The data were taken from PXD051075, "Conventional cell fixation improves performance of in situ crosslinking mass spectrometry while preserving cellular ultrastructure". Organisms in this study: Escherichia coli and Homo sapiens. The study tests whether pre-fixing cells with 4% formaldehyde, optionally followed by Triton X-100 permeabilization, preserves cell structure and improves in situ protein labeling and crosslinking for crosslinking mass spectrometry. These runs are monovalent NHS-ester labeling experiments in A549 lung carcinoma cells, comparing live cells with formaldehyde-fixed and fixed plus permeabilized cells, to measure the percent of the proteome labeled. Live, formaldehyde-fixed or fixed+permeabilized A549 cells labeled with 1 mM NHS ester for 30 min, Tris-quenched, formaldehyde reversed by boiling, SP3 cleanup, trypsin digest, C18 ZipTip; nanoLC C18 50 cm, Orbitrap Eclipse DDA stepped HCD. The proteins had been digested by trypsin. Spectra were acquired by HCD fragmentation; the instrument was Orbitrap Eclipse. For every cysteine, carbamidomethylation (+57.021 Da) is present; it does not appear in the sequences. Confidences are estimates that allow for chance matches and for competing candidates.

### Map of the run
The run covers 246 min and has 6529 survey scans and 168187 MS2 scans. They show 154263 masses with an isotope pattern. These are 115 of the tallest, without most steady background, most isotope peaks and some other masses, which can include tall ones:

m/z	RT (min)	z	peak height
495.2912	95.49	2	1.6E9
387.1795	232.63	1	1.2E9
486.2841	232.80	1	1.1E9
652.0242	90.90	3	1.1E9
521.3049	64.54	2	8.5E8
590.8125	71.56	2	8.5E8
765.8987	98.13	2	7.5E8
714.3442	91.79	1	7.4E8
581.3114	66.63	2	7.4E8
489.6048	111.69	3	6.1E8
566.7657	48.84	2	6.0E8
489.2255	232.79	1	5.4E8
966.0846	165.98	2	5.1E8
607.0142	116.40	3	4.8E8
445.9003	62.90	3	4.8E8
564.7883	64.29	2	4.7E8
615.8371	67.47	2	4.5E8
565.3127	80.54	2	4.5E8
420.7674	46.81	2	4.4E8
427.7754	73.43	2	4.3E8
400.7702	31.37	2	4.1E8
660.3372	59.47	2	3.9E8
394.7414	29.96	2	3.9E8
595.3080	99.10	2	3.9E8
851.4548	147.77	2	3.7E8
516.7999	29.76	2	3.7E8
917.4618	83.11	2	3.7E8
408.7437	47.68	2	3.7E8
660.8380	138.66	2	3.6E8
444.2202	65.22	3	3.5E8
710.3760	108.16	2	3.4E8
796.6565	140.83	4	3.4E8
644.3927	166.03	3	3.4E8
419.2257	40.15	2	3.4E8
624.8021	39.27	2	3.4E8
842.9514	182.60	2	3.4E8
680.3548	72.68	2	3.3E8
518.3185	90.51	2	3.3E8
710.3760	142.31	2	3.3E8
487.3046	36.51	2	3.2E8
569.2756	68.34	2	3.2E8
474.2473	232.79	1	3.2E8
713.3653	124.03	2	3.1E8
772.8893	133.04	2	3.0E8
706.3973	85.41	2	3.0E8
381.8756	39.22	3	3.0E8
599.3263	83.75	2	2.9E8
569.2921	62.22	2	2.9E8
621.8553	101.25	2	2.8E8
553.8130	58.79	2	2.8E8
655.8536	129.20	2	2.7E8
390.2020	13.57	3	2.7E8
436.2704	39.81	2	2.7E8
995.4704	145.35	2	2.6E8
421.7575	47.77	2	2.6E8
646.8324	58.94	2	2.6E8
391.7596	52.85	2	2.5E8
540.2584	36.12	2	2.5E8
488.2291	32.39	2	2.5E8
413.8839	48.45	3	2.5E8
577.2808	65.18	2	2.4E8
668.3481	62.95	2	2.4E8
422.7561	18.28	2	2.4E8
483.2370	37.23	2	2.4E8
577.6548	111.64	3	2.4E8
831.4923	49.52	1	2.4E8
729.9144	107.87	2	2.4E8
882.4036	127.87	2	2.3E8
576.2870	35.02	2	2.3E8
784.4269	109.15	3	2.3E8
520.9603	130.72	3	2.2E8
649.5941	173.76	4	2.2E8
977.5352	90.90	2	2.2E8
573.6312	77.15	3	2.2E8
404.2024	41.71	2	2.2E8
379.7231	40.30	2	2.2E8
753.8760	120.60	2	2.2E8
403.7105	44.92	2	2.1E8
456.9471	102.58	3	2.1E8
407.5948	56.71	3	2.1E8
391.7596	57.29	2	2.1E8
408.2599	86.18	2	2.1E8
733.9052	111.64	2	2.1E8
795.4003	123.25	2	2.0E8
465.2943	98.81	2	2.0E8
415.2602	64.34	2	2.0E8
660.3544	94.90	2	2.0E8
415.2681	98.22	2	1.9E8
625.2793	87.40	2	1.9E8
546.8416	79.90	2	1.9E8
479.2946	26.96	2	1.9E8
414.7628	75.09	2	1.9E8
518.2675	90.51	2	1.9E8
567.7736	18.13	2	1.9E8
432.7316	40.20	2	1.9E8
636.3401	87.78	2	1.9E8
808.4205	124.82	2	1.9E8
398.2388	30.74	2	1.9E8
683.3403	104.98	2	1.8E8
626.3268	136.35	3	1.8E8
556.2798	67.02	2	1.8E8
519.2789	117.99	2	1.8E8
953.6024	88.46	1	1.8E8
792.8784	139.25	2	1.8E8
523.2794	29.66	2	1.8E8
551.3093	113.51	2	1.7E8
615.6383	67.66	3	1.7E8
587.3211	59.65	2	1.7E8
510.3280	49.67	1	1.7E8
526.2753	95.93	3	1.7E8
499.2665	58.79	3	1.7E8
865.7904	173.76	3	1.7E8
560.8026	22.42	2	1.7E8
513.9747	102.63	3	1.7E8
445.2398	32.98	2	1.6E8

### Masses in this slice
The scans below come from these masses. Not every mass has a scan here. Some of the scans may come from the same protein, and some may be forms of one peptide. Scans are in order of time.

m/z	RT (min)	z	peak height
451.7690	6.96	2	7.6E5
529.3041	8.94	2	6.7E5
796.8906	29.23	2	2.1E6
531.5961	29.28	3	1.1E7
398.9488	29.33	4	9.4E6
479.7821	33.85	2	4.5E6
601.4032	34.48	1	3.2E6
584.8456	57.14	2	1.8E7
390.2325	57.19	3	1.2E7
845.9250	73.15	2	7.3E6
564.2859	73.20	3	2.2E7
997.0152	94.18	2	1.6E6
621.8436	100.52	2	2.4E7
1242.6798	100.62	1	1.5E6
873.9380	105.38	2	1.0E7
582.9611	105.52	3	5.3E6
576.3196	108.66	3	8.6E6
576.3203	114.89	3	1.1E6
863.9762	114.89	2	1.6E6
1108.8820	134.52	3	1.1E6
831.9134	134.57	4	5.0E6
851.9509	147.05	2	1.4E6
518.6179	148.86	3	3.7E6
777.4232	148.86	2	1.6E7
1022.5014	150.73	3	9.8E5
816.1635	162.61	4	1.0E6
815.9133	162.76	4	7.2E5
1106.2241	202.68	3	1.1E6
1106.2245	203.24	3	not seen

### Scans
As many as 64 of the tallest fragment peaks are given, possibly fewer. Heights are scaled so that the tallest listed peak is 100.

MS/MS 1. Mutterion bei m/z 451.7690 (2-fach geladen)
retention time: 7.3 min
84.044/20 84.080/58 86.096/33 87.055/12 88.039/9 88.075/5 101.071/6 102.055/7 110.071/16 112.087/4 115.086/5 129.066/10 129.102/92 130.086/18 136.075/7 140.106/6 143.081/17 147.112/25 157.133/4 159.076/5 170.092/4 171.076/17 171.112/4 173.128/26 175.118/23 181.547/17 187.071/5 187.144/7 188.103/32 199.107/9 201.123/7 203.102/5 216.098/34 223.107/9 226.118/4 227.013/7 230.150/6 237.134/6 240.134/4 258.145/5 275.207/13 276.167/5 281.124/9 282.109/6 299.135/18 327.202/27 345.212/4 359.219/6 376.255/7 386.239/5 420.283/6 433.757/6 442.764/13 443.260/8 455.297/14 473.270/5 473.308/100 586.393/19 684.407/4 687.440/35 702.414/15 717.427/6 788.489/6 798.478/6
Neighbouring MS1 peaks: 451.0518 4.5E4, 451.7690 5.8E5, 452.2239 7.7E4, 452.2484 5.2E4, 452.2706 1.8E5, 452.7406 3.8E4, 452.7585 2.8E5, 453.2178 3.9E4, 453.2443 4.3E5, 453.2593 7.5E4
Proposed sequence: NTTIPTKK (confident)
Source protein: Stress-70 protein, mitochondrial (HSPA9, P38646)
Explained peaks:
147.112,y1
275.207,y2
376.255,y3
473.308,y4
586.393,y5
687.440,y6
788.489,y7
216.098,b2
129.102,y1-H2O
130.086,y1-NH3
455.297,y4-H2O
299.135,b3-H2O
87.055,a1
188.103,a2
442.764,p-H2O++
443.260,p-NH3++
171.112,int. PT-CO
199.107,int. PT
203.102,int. TT
230.150,int. TK
327.202,int. PTK
84.080,Imm-K-NH3
86.096,Imm-L/I

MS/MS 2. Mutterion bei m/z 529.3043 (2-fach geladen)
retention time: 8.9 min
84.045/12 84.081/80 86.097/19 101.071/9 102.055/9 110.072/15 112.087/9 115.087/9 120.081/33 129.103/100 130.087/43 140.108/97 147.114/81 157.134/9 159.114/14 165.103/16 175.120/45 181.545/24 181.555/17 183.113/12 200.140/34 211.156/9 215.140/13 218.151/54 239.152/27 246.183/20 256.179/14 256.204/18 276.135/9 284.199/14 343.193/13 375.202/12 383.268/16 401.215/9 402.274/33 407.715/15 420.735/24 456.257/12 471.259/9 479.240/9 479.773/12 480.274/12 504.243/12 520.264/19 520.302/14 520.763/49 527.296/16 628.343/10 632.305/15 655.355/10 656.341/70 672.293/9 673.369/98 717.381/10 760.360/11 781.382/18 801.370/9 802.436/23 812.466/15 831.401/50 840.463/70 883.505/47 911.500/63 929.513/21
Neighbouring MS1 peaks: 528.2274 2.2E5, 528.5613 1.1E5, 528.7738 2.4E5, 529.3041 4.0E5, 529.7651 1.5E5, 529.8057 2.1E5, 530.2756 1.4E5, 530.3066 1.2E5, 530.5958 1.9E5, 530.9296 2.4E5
Proposed sequence: VREAAEK[+56.0262]AK (probable)
Source protein: Stress-70 protein, mitochondrial (HSPA9, P38646)
Explained peaks:
147.114,y1
218.151,y2
402.274,y3
802.436,y7
479.773,y8++
256.179,b2
456.257,b4
527.296,b5
656.341,b6
840.463,b7
420.735,b7++
911.500,b8
129.103,y1-H2O
130.087,y1-NH3
200.140,y2-H2O
471.259,y8-NH3++
239.152,b2-NH3
628.343,a6
812.466,a7
883.505,a8
520.302,p-H2O++
84.045,Imm-E-H2O
84.081,Imm-K-NH3
102.055,Imm-E
112.087,Imm-R-NH3
480.274,y8++ isotope

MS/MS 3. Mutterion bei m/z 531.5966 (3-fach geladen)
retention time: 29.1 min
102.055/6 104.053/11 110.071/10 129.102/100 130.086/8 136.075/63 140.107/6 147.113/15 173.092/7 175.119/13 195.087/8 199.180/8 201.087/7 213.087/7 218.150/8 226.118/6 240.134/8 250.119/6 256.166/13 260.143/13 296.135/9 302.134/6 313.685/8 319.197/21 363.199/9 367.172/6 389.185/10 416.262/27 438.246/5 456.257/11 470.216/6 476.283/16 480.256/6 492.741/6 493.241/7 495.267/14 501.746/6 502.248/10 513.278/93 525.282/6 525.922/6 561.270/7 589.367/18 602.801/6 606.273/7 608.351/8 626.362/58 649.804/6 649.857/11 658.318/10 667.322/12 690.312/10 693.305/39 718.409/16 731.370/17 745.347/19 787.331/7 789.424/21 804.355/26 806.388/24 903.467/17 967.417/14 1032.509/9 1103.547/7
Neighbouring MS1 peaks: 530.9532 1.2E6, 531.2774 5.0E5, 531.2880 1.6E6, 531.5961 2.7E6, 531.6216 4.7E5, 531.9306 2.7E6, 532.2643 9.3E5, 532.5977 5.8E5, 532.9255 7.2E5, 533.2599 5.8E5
Proposed sequence: MKETAENYLGHTAK (confident)
Source protein: Stress-70 protein, mitochondrial (HSPA9, P38646)
Explained peaks:
147.113,y1
218.150,y2
319.197,y3
456.257,y4
513.278,y5
626.362,y6
313.685,y6++
789.424,y7
903.467,y8
1032.509,y9
1103.547,y10
602.801,y11++
667.322,y12++
731.370,y13++
260.143,b2
389.185,b3
561.270,b5
690.312,b6
804.355,b7
967.417,b8
129.102,y1-H2O
130.086,y1-NH3
438.246,y4-H2O
495.267,y5-H2O
608.351,y6-H2O
658.318,y12-H2O++
787.331,b7-NH3
525.922,p-NH3+++
173.092,int. TA
195.087,int. GH
201.087,int. AE
296.135,int. GHT
302.134,int. ETA
367.172,int. GHTA
102.055,Imm-E
104.053,Imm-M
110.071,Imm-H
136.075,Imm-Y
Probably mixed in: AAIISAEGDSK [z=2] - b3 256.166, y6 606.273, y7 693.305, y8 806.388

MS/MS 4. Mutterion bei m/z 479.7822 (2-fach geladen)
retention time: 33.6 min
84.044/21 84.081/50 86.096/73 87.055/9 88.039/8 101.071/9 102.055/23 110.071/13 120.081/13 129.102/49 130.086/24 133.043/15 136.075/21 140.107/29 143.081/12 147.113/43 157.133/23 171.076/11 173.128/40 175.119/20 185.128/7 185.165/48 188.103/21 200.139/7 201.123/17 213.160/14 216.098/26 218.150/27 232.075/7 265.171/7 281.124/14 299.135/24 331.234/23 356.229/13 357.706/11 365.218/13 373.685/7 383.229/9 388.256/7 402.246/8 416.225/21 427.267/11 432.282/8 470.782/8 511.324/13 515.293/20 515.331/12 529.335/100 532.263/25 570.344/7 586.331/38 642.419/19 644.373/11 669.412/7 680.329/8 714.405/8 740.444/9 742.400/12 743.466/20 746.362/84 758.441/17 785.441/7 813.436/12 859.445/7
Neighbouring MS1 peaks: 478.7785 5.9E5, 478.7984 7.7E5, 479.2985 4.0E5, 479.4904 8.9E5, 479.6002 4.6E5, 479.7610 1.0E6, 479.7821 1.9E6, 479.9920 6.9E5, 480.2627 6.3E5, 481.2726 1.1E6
Against scan 1, the neutral mass is about 56.03 Da heavier. Shared peaks include that scan's b2 and y1. Shifted by that mass: scan 1's y2 to 331.234, y3 to 432.282, y4 to 529.335, y5 to 642.419, y6 to 743.466.
Proposed sequence: NTTIPTK[+56.0262]K (probable)
Source protein: Stress-70 protein, mitochondrial (HSPA9, P38646)
Explained peaks:
147.113,y1
331.234,y2
432.282,y3
529.335,y4
265.171,y4++
642.419,y5
743.466,y6
216.098,b2
129.102,y1-H2O
130.086,y1-NH3
511.324,y4-H2O
299.135,b3-H2O
87.055,a1
188.103,a2
470.782,p-H2O++
365.218,int. PTK[+56.0262]-H2O
383.229,int. PTK[+56.0262]
84.081,Imm-K-NH3
86.096,Imm-L/I

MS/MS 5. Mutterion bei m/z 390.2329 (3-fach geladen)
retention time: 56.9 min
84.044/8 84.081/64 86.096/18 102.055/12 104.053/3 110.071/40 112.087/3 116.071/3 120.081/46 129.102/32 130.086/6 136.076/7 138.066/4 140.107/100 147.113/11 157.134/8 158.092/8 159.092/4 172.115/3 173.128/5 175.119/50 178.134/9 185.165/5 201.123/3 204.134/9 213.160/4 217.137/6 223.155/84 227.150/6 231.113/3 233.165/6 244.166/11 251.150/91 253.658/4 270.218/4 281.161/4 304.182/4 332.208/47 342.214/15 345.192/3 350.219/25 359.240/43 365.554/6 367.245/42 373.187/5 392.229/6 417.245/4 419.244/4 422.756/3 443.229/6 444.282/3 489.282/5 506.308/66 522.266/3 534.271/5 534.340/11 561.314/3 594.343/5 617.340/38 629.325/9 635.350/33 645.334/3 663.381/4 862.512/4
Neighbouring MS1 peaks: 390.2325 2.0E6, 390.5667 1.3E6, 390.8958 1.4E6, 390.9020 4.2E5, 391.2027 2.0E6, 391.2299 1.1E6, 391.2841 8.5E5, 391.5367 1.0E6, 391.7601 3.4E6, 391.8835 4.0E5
Proposed sequence: HIVK[+56.0262]EFK[+56.0262]R (probable)
Source protein: Stress-70 protein, mitochondrial (HSPA9, P38646)
Explained peaks:
175.119,y1
359.240,y2
506.308,y3
253.658,y3++
635.350,y4
251.150,b2
350.219,b3
534.340,b4
663.381,b5
158.092,y1-NH3
342.214,y2-NH3
489.282,y3-NH3
617.340,y4-H2O
332.208,b3-H2O
223.155,a2
185.165,int. IV-CO
213.160,int. IV
84.044,Imm-E-H2O
86.096,Imm-L/I
102.055,Imm-E
110.071,Imm-H
112.087,Imm-R-NH3
120.081,Imm-F

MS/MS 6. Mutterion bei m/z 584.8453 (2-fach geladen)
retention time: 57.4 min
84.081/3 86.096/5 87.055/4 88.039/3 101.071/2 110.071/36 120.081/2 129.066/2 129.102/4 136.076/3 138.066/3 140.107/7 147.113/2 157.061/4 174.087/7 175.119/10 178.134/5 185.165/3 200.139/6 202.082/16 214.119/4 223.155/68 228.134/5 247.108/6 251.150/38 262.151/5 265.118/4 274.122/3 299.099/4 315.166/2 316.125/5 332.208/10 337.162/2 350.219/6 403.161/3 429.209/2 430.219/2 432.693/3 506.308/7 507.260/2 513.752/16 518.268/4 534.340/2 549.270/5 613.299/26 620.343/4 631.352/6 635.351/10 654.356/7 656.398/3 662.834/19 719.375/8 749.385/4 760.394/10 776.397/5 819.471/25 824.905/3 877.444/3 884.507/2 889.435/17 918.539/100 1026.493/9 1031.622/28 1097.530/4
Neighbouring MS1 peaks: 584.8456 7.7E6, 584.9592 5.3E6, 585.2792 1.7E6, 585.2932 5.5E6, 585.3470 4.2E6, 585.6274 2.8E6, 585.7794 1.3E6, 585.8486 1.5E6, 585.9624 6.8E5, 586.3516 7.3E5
Same neutral mass as scan 5, in a different charge state and at about the same time. Recurring here: scan 5's b2, b3, b4, y1, y3 and y4.
Proposed sequence: HIVK[+56.0262]EFK[+56.0262]R (probable)
Source protein: Stress-70 protein, mitochondrial (HSPA9, P38646)
Explained peaks:
175.119,y1
506.308,y3
635.351,y4
819.471,y5
918.539,y6
1031.622,y7
251.150,b2
350.219,b3
534.340,b4
332.208,b3-H2O
223.155,a2
86.096,Imm-L/I
110.071,Imm-H
120.081,Imm-F

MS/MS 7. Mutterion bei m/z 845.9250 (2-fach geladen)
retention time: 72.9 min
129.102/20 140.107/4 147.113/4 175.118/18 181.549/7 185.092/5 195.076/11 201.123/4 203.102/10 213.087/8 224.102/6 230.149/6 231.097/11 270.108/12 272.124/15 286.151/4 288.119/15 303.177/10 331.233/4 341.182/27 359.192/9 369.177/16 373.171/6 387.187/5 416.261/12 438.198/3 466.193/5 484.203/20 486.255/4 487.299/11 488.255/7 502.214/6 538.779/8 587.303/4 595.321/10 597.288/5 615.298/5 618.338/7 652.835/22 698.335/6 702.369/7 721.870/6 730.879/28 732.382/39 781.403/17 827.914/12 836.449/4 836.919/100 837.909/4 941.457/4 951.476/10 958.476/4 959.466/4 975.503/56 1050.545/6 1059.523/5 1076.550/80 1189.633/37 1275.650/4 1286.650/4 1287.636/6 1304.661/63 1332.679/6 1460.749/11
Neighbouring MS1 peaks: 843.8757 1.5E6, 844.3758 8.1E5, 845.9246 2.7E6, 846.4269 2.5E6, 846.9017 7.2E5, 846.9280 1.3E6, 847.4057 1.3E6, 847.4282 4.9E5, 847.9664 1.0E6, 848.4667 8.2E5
Proposed sequence: ETGVDLTKDNMALQR (confident)
Source protein: Stress-70 protein, mitochondrial (HSPA9, P38646)
Explained peaks:
175.118,y1
303.177,y2
416.261,y3
487.299,y4
618.338,y5
732.382,y6
975.503,y8
488.255,y8++
1076.550,y9
538.779,y9++
1189.633,y10
595.321,y10++
1304.661,y11
652.835,y11++
702.369,y12++
1460.749,y13
730.879,y13++
781.403,y14++
231.097,b2
288.119,b3
387.187,b4
502.214,b5
615.298,b6
959.466,b9
286.151,y2-NH3
958.476,y8-NH3
1059.523,y9-NH3
1286.650,y11-H2O
1287.636,y11-NH3
721.870,y13-H2O++
213.087,b2-H2O
270.108,b3-H2O
369.177,b4-H2O
484.203,b5-H2O
597.288,b6-H2O
698.335,b7-H2O
941.457,b9-H2O
203.102,a2
359.192,a4
587.303,a6
836.919,p-H2O++
230.149,int. TK
272.124,int. GVD
373.171,int. TGVD

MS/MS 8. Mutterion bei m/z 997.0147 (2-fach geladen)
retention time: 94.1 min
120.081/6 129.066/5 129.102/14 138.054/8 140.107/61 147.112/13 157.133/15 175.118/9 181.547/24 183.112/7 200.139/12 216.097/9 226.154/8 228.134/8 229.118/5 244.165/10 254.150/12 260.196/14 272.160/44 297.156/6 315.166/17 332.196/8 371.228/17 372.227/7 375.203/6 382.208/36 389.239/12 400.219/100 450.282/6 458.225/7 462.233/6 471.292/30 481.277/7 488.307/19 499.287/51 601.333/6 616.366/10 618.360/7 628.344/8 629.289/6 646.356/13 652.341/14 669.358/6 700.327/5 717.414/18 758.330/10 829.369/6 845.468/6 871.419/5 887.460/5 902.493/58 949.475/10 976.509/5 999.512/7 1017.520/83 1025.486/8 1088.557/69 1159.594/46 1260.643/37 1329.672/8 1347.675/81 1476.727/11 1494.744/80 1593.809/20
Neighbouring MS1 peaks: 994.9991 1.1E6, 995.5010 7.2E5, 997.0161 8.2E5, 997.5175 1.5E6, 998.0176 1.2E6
Proposed sequence: K[+56.0262]SQVFSTAADGQTQVEIK (probable)
Source protein: Stress-70 protein, mitochondrial (HSPA9, P38646)
Explained peaks:
147.112,y1
260.196,y2
389.239,y3
488.307,y4
616.366,y5
717.414,y6
845.468,y7
902.493,y8
1017.520,y9
1088.557,y10
1159.594,y11
1260.643,y12
1347.675,y13
1494.744,y14
1593.809,y15
272.160,b2
400.219,b3
499.287,b4
646.356,b5
976.509,b9
129.102,y1-H2O
371.228,y3-H2O
999.512,y9-H2O
1329.672,y13-H2O
1476.727,y14-H2O
254.150,b2-H2O
382.208,b3-H2O
481.277,b4-H2O
628.344,b5-H2O
887.460,b8-H2O
157.133,a1
244.165,a2
372.227,a3
471.292,a4
618.360,a5
200.139,int. QV-CO
216.097,int. SQ
228.134,int. QV
229.118,int. VE
297.156,int. SQV-H2O
315.166,int. SQV
375.203,int. QVF
458.225,int. TQVE
462.233,int. SQVF
120.081,Imm-F

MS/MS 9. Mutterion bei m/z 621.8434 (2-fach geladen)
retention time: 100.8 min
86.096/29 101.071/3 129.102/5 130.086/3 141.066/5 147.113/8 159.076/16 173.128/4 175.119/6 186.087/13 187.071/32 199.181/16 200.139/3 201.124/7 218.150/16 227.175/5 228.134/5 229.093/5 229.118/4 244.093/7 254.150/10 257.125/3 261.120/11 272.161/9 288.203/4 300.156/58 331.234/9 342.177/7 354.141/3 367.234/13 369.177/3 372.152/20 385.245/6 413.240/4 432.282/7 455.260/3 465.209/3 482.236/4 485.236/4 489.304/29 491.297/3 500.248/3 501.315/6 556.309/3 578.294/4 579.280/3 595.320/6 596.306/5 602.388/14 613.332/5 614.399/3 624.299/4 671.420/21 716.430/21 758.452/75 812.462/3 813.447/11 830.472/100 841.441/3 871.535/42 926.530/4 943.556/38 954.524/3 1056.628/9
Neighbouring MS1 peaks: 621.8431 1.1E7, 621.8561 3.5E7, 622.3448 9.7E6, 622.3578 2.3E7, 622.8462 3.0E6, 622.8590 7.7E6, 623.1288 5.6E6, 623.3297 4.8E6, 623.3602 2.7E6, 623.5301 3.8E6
Proposed sequence: DAGQISGLNVLR (confident)
Source protein: Stress-70 protein, mitochondrial (HSPA9, P38646)
Explained peaks:
175.119,y1
288.203,y2
501.315,y4
614.399,y5
671.420,y6
758.452,y7
871.535,y8
187.071,b2
244.093,b3
372.152,b4
485.236,b5
491.297,y9-H2O++
354.141,b4-H2O
159.076,a2
613.332,p-NH3++
257.125,int. AGQ
86.096,Imm-L/I
101.071,Imm-Q
Probably mixed in: ADLINNLGTIAK [z=2] - y1 147.113, y2 218.150, b3 300.156, y3 331.234, b4 413.240, y4 432.282, y5 489.304, y6 602.388, y7 716.430, y8 830.472, y9 943.556

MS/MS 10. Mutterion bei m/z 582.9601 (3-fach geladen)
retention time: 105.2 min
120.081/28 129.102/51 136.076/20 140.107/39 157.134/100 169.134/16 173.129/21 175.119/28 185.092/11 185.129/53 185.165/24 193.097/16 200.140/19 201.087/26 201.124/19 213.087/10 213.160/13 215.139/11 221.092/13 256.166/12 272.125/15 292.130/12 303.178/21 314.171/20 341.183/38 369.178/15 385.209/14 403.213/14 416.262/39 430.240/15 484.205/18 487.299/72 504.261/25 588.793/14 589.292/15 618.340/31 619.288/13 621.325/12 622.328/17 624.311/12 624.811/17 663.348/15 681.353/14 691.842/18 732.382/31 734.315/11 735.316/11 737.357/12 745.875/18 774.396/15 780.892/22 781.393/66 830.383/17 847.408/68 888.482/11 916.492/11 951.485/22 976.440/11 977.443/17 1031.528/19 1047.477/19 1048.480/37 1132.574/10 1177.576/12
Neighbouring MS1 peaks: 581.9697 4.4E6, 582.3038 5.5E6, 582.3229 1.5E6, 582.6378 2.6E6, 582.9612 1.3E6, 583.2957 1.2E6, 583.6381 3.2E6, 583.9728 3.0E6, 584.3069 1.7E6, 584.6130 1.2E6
Compared with scan 7, this peptide measures about 56.02 Da heavier. Shared peaks include scan 7's y1, y2, y3, y4, y5 and y6. Moved by the same mass: that scan's y8 to 1031.528, y9 to 1132.574.
Proposed sequence: ETGVDLTK[+56.0262]DNMALQR (probable)
Source protein: Stress-70 protein, mitochondrial (HSPA9, P38646)
Explained peaks:
175.119,y1
303.178,y2
416.262,y3
487.299,y4
618.340,y5
732.382,y6
847.408,y7
1031.528,y8
1132.574,y9
830.383,y7-NH3
213.087,b2-H2O
369.178,b4-H2O
484.205,b5-H2O
272.125,int. GVD
385.209,int. GVDL

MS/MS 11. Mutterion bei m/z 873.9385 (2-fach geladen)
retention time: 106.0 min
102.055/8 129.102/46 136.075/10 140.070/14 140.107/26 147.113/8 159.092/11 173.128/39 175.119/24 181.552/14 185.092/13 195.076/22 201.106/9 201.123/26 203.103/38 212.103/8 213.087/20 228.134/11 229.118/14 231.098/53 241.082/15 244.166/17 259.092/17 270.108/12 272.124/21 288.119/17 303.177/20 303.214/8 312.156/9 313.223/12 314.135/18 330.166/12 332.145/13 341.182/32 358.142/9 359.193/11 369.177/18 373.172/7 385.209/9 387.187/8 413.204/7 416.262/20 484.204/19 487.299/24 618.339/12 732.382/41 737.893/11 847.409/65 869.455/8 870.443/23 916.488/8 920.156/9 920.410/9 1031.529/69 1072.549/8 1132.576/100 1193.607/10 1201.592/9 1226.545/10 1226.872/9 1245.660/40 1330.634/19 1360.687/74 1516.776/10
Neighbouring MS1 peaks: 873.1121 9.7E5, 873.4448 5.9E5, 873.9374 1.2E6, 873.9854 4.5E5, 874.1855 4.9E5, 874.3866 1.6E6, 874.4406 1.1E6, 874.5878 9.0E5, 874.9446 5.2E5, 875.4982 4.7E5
The same neutral mass as scan 10, at another charge. The peaks in common include that scan's y2, y3, y4, y5, y6, y7, y8 and y9.
Proposed sequence: ETGVDLTK[+56.0262]DNMALQR (probable)
Source protein: Stress-70 protein, mitochondrial (HSPA9, P38646)
Explained peaks:
175.119,y1
303.177,y2
416.262,y3
487.299,y4
618.339,y5
732.382,y6
847.409,y7
1031.529,y8
1132.576,y9
1245.660,y10
1360.687,y11
1516.776,y13
231.098,b2
288.119,b3
387.187,b4
213.087,b2-H2O
270.108,b3-H2O
369.177,b4-H2O
484.204,b5-H2O
102.055,a1
203.103,a2
359.193,a4
201.123,int. DL-CO
229.118,int. DL
272.124,int. GVD
312.156,int. DLT-H2O
330.166,int. DLT
373.172,int. TGVD
385.209,int. GVDL

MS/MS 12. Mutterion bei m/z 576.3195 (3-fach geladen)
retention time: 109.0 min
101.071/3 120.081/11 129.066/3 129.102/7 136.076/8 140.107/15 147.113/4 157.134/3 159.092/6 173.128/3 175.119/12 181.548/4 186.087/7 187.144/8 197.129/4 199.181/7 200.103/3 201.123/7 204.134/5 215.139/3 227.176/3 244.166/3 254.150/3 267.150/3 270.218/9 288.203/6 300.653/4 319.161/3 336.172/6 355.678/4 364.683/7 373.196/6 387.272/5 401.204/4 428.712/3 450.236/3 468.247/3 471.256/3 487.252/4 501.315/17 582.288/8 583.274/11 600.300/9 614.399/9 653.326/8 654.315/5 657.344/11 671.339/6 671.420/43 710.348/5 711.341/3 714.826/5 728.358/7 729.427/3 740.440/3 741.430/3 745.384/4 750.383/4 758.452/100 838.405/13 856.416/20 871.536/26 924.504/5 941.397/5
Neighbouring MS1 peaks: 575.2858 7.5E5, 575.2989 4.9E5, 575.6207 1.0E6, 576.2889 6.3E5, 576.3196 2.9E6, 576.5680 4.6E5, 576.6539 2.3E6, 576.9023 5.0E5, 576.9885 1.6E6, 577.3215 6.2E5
Compared with scan 9, the neutral mass is about 484.26 Da heavier. The peaks in common include scan 9's y1, y2, y4, y5, y6, y7 and y8. Moved by the same mass: scan 9's b2 to 671.339 (b6 here), b3 to 728.358 (b7 here), b4 to 856.416 (b8 here).
Proposed sequence: QATK[+56.0262]DAGQISGLNVLR (likely)
Source protein: Stress-70 protein, mitochondrial (HSPA9, P38646), if the peptide is right
Explained peaks:
175.119,y1
288.203,y2
387.272,y3
501.315,y4
614.399,y5
671.420,y6
758.452,y7
871.536,y8
200.103,b2
600.300,b5
300.653,b5++
671.339,b6
336.172,b6++
728.358,b7
364.683,b7++
856.416,b8
428.712,b8++
740.440,y7-H2O
741.430,y7-NH3
468.247,b4-NH3
582.288,b5-H2O
583.274,b5-NH3
653.326,b6-H2O
654.315,b6-NH3
710.348,b7-H2O
355.678,b7-H2O++
838.405,b8-H2O
101.071,a1
129.066,int. AG
173.128,int. IS-CO
186.087,int. GQ
201.123,int. IS
401.204,int. TK[+56.0262]D

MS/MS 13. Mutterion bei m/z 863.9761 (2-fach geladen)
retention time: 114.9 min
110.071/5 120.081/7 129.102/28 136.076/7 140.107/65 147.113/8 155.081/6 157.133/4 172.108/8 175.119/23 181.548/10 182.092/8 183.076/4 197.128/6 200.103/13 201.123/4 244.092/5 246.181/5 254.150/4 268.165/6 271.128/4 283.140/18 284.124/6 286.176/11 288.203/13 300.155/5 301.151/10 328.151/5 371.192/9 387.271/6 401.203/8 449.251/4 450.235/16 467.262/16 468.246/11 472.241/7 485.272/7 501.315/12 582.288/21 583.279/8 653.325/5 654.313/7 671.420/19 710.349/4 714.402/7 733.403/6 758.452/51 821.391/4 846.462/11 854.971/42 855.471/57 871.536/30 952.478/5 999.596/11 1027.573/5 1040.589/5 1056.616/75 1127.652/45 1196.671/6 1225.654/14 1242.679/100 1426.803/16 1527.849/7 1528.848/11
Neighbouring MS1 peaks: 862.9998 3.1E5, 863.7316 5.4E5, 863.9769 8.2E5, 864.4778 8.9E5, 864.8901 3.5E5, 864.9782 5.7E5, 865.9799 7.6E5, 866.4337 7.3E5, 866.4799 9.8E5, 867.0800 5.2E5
Relative to scan 9, this peptide measures about 484.27 Da heavier. Recurring here: that scan's y1, y2, y4, y6, y7 and y8.
Proposed sequence: QATK[+56.0262]DAGQISGLNVLR (probable)
Source protein: Stress-70 protein, mitochondrial (HSPA9, P38646)
Explained peaks:
175.119,y1
288.203,y2
387.271,y3
501.315,y4
671.420,y6
758.452,y7
871.536,y8
999.596,y9
1056.616,y10
1127.652,y11
1242.679,y12
1426.803,y13
1527.849,y14
200.103,b2
301.151,b3
485.272,b4
1225.654,y12-NH3
182.092,b2-H2O
183.076,b2-NH3
283.140,b3-H2O
284.124,b3-NH3
467.262,b4-H2O
468.246,b4-NH3
582.288,b5-H2O
653.325,b6-H2O
654.313,b6-NH3
710.349,b7-H2O
952.478,b9-NH3
172.108,a2
854.971,p-H2O++
201.123,int. IS
244.092,int. DAG
268.165,int. TK[+56.0262]-H2O
286.176,int. TK[+56.0262]
300.155,int. K[+56.0262]D
371.192,int. K[+56.0262]DA
401.203,int. TK[+56.0262]D
472.241,int. ATK[+56.0262]D
855.471,p-H2O++ isotope
1528.848,y14 isotope

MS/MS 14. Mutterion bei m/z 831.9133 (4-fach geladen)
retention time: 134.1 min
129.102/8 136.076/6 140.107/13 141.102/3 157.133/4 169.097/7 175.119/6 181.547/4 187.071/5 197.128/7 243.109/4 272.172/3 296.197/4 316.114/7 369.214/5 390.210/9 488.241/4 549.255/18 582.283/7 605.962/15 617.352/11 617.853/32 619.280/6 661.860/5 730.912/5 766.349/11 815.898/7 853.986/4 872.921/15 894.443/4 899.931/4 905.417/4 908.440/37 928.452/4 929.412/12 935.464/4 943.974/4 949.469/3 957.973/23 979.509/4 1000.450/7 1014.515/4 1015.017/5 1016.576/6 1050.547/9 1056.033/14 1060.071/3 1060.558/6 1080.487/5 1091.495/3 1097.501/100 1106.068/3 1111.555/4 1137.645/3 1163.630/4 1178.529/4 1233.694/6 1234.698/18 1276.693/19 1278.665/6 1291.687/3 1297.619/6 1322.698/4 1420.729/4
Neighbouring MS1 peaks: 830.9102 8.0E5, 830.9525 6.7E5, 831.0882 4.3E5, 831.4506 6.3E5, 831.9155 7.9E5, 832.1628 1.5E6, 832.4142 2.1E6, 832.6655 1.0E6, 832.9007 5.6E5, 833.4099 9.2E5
Proposed sequence: MK[+56.0262]ETAENYLGHTAKNAVITVPAYFNDSQR (unlikely); else MKETAENYLGHTAK[+56.0262]NAVITVPAYFNDSQR (unlikely)
The site of the modification is ambiguous.
Source protein: Stress-70 protein, mitochondrial (HSPA9, P38646), if the peptide is right
Explained peaks for the leading candidate:
175.119,y1
390.210,y3
619.280,y5
766.349,y6
929.412,y7
1000.450,y8
1097.501,y9
549.255,y9++
1297.619,y11
815.898,b14++
872.921,b15++
582.283,b15+++
908.440,b16++
605.962,b16+++
957.973,b17++
1014.515,b18++
899.931,b16-NH3++
949.469,b17-NH3++
1056.033,b19-H2O++
1106.068,b20-NH3++
141.102,int. PA-CO
169.097,int. PA
197.128,int. VP
369.214,int. TVPA
136.076,Imm-Y
1015.017,b18++ isotope

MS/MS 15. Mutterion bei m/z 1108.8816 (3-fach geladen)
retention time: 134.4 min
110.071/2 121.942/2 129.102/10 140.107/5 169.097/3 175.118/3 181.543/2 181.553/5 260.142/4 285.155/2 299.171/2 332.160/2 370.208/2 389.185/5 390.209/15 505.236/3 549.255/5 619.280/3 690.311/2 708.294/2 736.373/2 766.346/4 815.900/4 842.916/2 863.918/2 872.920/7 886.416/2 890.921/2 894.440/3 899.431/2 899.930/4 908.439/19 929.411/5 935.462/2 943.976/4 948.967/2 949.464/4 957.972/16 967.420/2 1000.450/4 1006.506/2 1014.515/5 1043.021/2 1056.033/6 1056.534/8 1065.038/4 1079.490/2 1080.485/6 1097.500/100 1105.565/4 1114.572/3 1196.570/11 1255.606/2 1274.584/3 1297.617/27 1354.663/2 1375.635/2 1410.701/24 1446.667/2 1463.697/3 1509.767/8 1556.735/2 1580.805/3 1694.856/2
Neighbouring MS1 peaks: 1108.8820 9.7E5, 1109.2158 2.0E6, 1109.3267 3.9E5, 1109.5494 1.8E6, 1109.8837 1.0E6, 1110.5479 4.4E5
Compared with scan 3, this peptide measures about 1731.85 Da heavier. Recurring here: that scan's b2, b3, b6 and b8.
Proposed sequence: MKETAENYLGHTAK[+56.0262]NAVITVPAYFNDSQR (probable)
Source protein: Stress-70 protein, mitochondrial (HSPA9, P38646)
Explained peaks:
175.118,y1
390.209,y3
505.236,y4
619.280,y5
766.346,y6
929.411,y7
1000.450,y8
1097.500,y9
549.255,y9++
1196.570,y10
1297.617,y11
1410.701,y12
1509.767,y13
1580.805,y14
1694.856,y15
260.142,b2
389.185,b3
690.311,b6
967.420,b8
1274.584,b11
1375.635,b12
1446.667,b13
815.900,b14++
872.920,b15++
908.439,b16++
957.972,b17++
1014.515,b18++
1065.038,b19++
1114.572,b20++
1079.490,y9-H2O
863.918,b15-H2O++
899.431,b16-H2O++
899.930,b16-NH3++
948.967,b17-H2O++
949.464,b17-NH3++
1056.033,b19-H2O++
1056.534,b19-NH3++
1105.565,b20-H2O++
169.097,int. PA
285.155,int. NAV
299.171,int. K[+56.0262]N
332.160,int. PAY
370.208,int. AK[+56.0262]N
708.294,int. PAYFND
110.071,Imm-H

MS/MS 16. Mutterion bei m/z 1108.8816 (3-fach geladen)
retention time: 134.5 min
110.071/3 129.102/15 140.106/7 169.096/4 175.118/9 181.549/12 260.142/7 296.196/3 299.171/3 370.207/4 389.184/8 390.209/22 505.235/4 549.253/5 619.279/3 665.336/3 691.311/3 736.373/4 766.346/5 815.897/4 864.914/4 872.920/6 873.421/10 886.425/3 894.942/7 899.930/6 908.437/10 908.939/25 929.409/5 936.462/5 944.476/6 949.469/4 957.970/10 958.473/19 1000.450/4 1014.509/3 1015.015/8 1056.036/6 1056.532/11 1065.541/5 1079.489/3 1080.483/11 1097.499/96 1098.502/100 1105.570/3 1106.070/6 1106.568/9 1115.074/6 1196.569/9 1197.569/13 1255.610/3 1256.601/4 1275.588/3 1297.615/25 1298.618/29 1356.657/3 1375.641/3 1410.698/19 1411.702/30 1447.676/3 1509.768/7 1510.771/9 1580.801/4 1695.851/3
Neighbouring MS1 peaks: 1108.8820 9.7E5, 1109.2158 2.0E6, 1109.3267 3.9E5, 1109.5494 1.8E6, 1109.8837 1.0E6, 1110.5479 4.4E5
The same precursor as scan 15 and at about the same time. The peaks in common include that scan's y8, y9, y9++, y10, y11, y12, y13 and y14.
Proposed sequence: MKETAENYLGHTAK[+56.0262]NAVITVPAYFNDSQR (likely)
Source protein: Stress-70 protein, mitochondrial (HSPA9, P38646), if the peptide is right
Explained peaks:
175.118,y1
390.209,y3
505.235,y4
619.279,y5
766.346,y6
929.409,y7
1000.450,y8
1097.499,y9
549.253,y9++
1196.569,y10
1297.615,y11
1410.698,y12
1509.768,y13
1580.801,y14
260.142,b2
389.184,b3
815.897,b14++
872.920,b15++
908.437,b16++
957.970,b17++
1014.509,b18++
1079.489,y9-H2O
899.930,b16-NH3++
1056.036,b19-H2O++
1056.532,b19-NH3++
1105.570,b20-H2O++
169.096,int. PA
299.171,int. K[+56.0262]N
370.207,int. AK[+56.0262]N
110.071,Imm-H
873.421,b15++ isotope
958.473,b17++ isotope
1098.502,y9 isotope
1106.070,b20-H2O++ isotope
1106.568,b20-H2O++ 2nd isotope
1197.569,y10 isotope
1298.618,y11 isotope
1411.702,y12 isotope
1510.771,y13 isotope

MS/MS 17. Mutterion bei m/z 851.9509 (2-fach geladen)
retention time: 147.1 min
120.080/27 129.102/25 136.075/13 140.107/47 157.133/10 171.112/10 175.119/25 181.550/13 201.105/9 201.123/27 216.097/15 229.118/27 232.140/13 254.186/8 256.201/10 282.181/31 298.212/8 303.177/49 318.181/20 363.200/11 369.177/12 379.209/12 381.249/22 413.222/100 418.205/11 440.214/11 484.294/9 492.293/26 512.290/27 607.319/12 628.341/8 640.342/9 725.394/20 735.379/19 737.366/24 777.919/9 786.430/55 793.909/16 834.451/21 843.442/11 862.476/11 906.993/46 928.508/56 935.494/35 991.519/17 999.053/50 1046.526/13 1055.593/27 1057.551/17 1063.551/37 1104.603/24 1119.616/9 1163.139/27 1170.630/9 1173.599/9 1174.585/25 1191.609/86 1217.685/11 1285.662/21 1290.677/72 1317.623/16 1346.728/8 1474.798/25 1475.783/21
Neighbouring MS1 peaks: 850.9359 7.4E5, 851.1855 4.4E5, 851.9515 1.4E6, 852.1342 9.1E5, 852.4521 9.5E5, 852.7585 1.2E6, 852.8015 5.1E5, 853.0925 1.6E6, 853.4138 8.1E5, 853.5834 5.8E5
Proposed sequence: MPK[+56.0262]VQQTVQDLFGR (probable)
Source protein: Stress-70 protein, mitochondrial (HSPA9, P38646)
Explained peaks:
175.119,y1
232.140,y2
379.209,y3
492.293,y4
607.319,y5
735.379,y6
834.451,y7
935.494,y8
1063.551,y9
1191.609,y10
1290.677,y11
1474.798,y12
786.430,y13++
413.222,b3
512.290,b4
640.342,b5
1046.526,y9-NH3
1173.599,y10-H2O
1174.585,y10-NH3
777.919,y13-NH3++
201.105,a2
484.294,a4
843.442,p-NH3++
201.123,int. TV
229.118,int. DL
254.186,int. PK[+56.0262]-CO
282.181,int. PK[+56.0262]
318.181,int. LFG
381.249,int. PK[+56.0262]V
120.080,Imm-F

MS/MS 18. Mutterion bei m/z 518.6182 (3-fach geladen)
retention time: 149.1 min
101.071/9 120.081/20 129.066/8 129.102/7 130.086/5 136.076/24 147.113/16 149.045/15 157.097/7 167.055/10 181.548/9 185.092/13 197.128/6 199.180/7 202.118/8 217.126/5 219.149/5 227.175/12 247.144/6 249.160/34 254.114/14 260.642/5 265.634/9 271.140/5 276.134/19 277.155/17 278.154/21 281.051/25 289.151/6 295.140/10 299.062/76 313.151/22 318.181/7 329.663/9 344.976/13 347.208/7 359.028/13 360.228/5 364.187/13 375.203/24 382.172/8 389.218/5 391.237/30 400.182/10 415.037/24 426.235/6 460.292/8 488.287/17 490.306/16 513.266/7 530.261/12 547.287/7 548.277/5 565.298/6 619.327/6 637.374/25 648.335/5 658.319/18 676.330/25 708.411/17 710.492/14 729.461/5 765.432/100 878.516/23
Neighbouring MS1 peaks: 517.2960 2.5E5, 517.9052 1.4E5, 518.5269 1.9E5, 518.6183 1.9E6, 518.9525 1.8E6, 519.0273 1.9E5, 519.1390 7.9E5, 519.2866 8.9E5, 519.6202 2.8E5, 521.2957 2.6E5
Proposed sequence: LYSPSQIGAFVLMK (confident)
Source protein: Stress-70 protein, mitochondrial (HSPA9, P38646)
Explained peaks:
147.113,y1
278.154,y2
391.237,y3
490.306,y4
637.374,y5
708.411,y6
765.432,y7
878.516,y8
277.155,b2
364.187,b3
548.277,b5
676.330,b6
129.102,y1-H2O
130.086,y1-NH3
530.261,b5-H2O
658.319,b6-H2O
249.160,a2
648.335,a6
129.066,int. GA
157.097,int. SP-CO
185.092,int. SP
219.149,int. FV-CO
247.144,int. FV
276.134,int. GAF
295.140,int. PSQ-H2O
313.151,int. PSQ
318.181,int. AFV
360.228,int. FVL
375.203,int. GAFV
389.218,int. IGAF
400.182,int. SPSQ
426.235,int. PSQI
101.071,Imm-Q
120.081,Imm-F
136.076,Imm-Y

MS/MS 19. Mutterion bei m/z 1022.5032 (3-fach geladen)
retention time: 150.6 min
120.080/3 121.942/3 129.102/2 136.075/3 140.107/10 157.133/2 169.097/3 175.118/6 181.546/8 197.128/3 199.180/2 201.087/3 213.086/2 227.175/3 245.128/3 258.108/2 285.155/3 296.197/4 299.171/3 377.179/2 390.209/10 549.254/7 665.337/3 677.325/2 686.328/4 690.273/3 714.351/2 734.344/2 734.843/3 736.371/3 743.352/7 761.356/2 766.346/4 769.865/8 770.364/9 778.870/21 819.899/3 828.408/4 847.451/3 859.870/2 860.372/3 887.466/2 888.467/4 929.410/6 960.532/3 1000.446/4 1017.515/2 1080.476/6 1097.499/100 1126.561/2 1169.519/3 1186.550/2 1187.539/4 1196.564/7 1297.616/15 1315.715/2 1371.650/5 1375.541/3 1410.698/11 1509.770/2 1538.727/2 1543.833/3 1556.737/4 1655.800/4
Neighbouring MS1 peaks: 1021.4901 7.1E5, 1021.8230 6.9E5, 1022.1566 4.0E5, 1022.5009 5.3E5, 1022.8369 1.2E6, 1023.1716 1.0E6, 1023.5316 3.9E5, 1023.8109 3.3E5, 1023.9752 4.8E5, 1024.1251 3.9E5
Relative to scan 15, the neutral mass is about 259.14 Da lighter. Shared peaks include scan 15's y7, y8, y9, y9++, y10, y11, y12 and y13. Shifted by that mass, divided by the ion's charge: that scan's b13 to 1187.539 (b11 here), b14++ to 686.328 (b12++ here), b15++ to 743.352 (b13++ here), b16++ to 778.870 (b14++ here), b17++ to 828.408 (b15++ here).
Proposed sequence: ETAENYLGHTAK[+56.0262]NAVITVPAYFNDSQR (probable)
Source protein: Stress-70 protein, mitochondrial (HSPA9, P38646)
Explained peaks:
175.118,y1
390.209,y3
766.346,y6
929.410,y7
1000.446,y8
1097.499,y9
549.254,y9++
1196.564,y10
1297.616,y11
1410.698,y12
1509.770,y13
1187.539,b11
1371.650,b12
686.328,b12++
743.352,b13++
1556.737,b14
778.870,b14++
1655.800,b15
828.408,b15++
1080.476,y9-NH3
1017.515,y18-NH3++
213.086,b2-H2O
690.273,b6-H2O
860.372,b8-H2O
1169.519,b11-H2O
677.325,b12-H2O++
734.344,b13-H2O++
734.843,b13-NH3++
1538.727,b14-H2O
769.865,b14-H2O++
770.364,b14-NH3++
169.097,int. PA
197.128,int. VP
201.087,int. AE
285.155,int. NAV
299.171,int. K[+56.0262]N
120.080,Imm-F
136.075,Imm-Y

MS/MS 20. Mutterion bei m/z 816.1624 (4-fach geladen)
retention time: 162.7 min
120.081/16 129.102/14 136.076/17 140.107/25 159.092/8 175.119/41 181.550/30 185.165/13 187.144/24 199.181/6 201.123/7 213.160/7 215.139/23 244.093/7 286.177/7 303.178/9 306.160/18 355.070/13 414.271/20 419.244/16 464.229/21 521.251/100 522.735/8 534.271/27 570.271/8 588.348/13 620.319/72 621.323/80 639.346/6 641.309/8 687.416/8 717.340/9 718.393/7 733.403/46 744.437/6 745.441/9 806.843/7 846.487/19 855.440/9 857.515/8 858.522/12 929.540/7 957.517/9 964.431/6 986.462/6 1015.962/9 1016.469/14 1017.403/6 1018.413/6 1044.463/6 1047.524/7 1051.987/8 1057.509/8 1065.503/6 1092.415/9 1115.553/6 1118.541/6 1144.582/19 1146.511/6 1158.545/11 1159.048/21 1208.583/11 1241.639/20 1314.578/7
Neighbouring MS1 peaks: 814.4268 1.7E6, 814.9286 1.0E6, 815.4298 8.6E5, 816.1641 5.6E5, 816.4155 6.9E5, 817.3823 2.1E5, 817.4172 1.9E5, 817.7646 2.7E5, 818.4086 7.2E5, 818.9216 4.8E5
Proposed sequence: TIAPCQK[+56.0262]AMQDAEVSKSDIGEVILVGGMTR selected as M+1 (possible)
Source protein: Stress-70 protein, mitochondrial (HSPA9, P38646), if the peptide is right
Explained peaks:
175.119,y1
464.229,y4
521.251,y5
620.319,y6
733.403,y7
846.487,y8
215.139,b2
286.177,b3
855.440,b7
1057.509,b9
1158.545,b21++
187.144,a2
570.271,int. PCQK[+56.0262]
641.309,int. PCQK[+56.0262]A
621.323,y6 isotope
1159.048,b21++ isotope

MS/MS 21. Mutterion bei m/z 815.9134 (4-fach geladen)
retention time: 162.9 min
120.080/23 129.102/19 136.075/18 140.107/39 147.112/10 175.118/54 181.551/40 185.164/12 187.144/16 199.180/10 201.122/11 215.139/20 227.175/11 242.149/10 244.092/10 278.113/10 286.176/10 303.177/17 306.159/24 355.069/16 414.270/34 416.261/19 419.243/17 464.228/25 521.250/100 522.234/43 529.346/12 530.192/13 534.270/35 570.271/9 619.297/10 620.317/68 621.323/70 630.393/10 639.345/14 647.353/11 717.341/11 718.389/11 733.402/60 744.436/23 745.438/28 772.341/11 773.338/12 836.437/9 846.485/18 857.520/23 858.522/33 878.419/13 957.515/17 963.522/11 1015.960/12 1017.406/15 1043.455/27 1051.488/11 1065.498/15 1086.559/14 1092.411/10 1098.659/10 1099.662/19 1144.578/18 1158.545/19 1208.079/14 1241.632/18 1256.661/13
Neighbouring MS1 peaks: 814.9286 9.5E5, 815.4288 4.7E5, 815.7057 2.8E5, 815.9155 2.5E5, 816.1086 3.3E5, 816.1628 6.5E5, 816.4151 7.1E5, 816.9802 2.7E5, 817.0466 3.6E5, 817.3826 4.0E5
Proposed sequence: unassigned

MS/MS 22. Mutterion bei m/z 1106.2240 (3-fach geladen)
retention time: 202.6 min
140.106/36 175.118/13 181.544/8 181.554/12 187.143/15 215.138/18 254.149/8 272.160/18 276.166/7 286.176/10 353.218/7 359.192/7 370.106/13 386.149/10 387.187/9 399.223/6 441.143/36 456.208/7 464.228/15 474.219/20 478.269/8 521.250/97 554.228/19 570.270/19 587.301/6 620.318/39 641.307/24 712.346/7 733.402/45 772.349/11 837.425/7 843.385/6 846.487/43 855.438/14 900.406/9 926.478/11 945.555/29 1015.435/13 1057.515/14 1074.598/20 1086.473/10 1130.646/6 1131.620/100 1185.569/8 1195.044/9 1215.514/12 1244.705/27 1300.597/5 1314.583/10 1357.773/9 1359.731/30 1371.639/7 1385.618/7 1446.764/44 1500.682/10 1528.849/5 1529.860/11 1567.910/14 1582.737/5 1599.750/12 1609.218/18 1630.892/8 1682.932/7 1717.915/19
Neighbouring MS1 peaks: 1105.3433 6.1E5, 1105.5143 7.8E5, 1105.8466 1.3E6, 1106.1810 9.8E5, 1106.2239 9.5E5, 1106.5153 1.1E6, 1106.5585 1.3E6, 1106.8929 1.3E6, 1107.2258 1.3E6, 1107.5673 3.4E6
Proposed sequence: TIAPCQK[+56.0262]AMQDAEVSK[+56.0262]SDIGEVILVGGMTR (probable)
Source protein: Stress-70 protein, mitochondrial (HSPA9, P38646)
Explained peaks:
175.118,y1
276.166,y2
464.228,y4
521.250,y5
620.318,y6
733.402,y7
846.487,y8
945.555,y9
1074.598,y10
1131.620,y11
1244.705,y12
1359.731,y13
1446.764,y14
1630.892,y15
1717.915,y16
215.138,b2
286.176,b3
855.438,b7
926.478,b8
1057.515,b9
1185.569,b10
1300.597,b11
1371.639,b12
1500.682,b13
1599.750,b14
837.425,b7-H2O
1582.737,b14-NH3
187.143,a2
254.149,int. SK[+56.0262]-H2O
272.160,int. SK[+56.0262]
359.192,int. SK[+56.0262]S
386.149,int. PCQ
387.187,int. K[+56.0262]SD
399.223,int. IGEV
474.219,int. SK[+56.0262]SD
570.270,int. PCQK[+56.0262]
641.307,int. PCQK[+56.0262]A
772.349,int. PCQK[+56.0262]AM

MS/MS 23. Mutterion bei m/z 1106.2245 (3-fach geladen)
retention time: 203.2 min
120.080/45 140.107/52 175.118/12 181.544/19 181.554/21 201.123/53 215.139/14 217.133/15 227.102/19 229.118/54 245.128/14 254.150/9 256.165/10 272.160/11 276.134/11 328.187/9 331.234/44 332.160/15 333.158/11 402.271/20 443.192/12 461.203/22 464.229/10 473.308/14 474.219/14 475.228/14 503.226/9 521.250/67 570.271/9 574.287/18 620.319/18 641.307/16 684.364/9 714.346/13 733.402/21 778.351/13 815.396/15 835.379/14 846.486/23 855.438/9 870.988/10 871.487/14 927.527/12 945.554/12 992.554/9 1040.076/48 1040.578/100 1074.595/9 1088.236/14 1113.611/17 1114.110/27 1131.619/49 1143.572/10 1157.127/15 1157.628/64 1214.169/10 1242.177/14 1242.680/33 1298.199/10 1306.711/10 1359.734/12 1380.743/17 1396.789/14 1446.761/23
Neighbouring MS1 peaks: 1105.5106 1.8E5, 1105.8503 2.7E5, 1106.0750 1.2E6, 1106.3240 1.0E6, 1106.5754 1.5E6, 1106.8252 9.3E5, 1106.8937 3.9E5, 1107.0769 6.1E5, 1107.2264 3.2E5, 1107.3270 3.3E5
Proposed sequence: TIAPCQK[+56.0262]AMQDAEVSK[+56.0262]SDIGEVILVGGMTR (possible)
Source protein: Stress-70 protein, mitochondrial (HSPA9, P38646), if the peptide is right
Explained peaks:
175.118,y1
464.229,y4
521.250,y5
620.319,y6
733.402,y7
846.486,y8
945.554,y9
1074.595,y10
1131.619,y11
1359.734,y13
1446.761,y14
215.139,b2
855.438,b7
1113.611,y11-H2O
835.379,b15-NH3++
474.219,int. SK[+56.0262]SD
570.271,int. PCQK[+56.0262]
641.307,int. PCQK[+56.0262]A

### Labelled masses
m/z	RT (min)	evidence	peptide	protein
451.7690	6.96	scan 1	NTTIPTKK	HSPA9
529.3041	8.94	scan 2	VREAAEK[+56.0262]AK	HSPA9
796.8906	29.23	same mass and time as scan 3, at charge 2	MKETAENYLGHTAK	HSPA9
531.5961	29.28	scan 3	MKETAENYLGHTAK	HSPA9
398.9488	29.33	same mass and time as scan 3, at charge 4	MKETAENYLGHTAK	HSPA9
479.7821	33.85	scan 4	NTTIPTK[+56.0262]K	HSPA9
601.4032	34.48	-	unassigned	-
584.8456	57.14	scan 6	HIVK[+56.0262]EFK[+56.0262]R	HSPA9
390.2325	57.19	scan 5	HIVK[+56.0262]EFK[+56.0262]R	HSPA9
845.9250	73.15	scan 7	ETGVDLTKDNMALQR	HSPA9
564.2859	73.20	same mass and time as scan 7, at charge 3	ETGVDLTKDNMALQR	HSPA9
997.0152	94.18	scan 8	K[+56.0262]SQVFSTAADGQTQVEIK	HSPA9
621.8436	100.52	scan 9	DAGQISGLNVLR	HSPA9
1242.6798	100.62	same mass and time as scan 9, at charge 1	DAGQISGLNVLR	HSPA9
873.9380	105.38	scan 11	ETGVDLTK[+56.0262]DNMALQR	HSPA9
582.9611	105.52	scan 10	ETGVDLTK[+56.0262]DNMALQR	HSPA9
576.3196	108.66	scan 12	QATK[+56.0262]DAGQISGLNVLR (uncertain)	HSPA9, if the peptide is right
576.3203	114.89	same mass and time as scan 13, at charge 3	QATK[+56.0262]DAGQISGLNVLR	HSPA9
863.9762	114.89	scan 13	QATK[+56.0262]DAGQISGLNVLR	HSPA9
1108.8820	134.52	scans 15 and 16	MKETAENYLGHTAK[+56.0262]NAVITVPAYFNDSQR	HSPA9
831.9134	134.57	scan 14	MK[+56.0262]ETAENYLGHTAKNAVITVPAYFNDSQR (only a guess)	HSPA9, if the peptide is right
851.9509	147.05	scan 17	MPK[+56.0262]VQQTVQDLFGR	HSPA9
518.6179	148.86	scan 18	LYSPSQIGAFVLMK	HSPA9
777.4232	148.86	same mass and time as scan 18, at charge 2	LYSPSQIGAFVLMK	HSPA9
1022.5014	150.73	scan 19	ETAENYLGHTAK[+56.0262]NAVITVPAYFNDSQR	HSPA9
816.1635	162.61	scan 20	TIAPCQK[+56.0262]AMQDAEVSKSDIGEVILVGGMTR selected as M+1 (only a guess)	HSPA9, if the peptide is right
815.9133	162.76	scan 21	unassigned	-
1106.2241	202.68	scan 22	TIAPCQK[+56.0262]AMQDAEVSK[+56.0262]SDIGEVILVGGMTR	HSPA9
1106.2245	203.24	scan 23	TIAPCQK[+56.0262]AMQDAEVSK[+56.0262]SDIGEVILVGGMTR (only a guess)	HSPA9, if the peptide is right

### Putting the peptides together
- Scans 1, 2, 3, 4, 5, 6, 7, 8, 9, 10, 11, 13, 15, 17, 18, 19 and 22: 13 peptides of Stress-70 protein, mitochondrial (HSPA9, P38646). These scans cover residues 160-218, 285-316, 362-405 and 461-485 of its 679 residues. Scans 12, 14, 16, 20 and 23 may belong here too.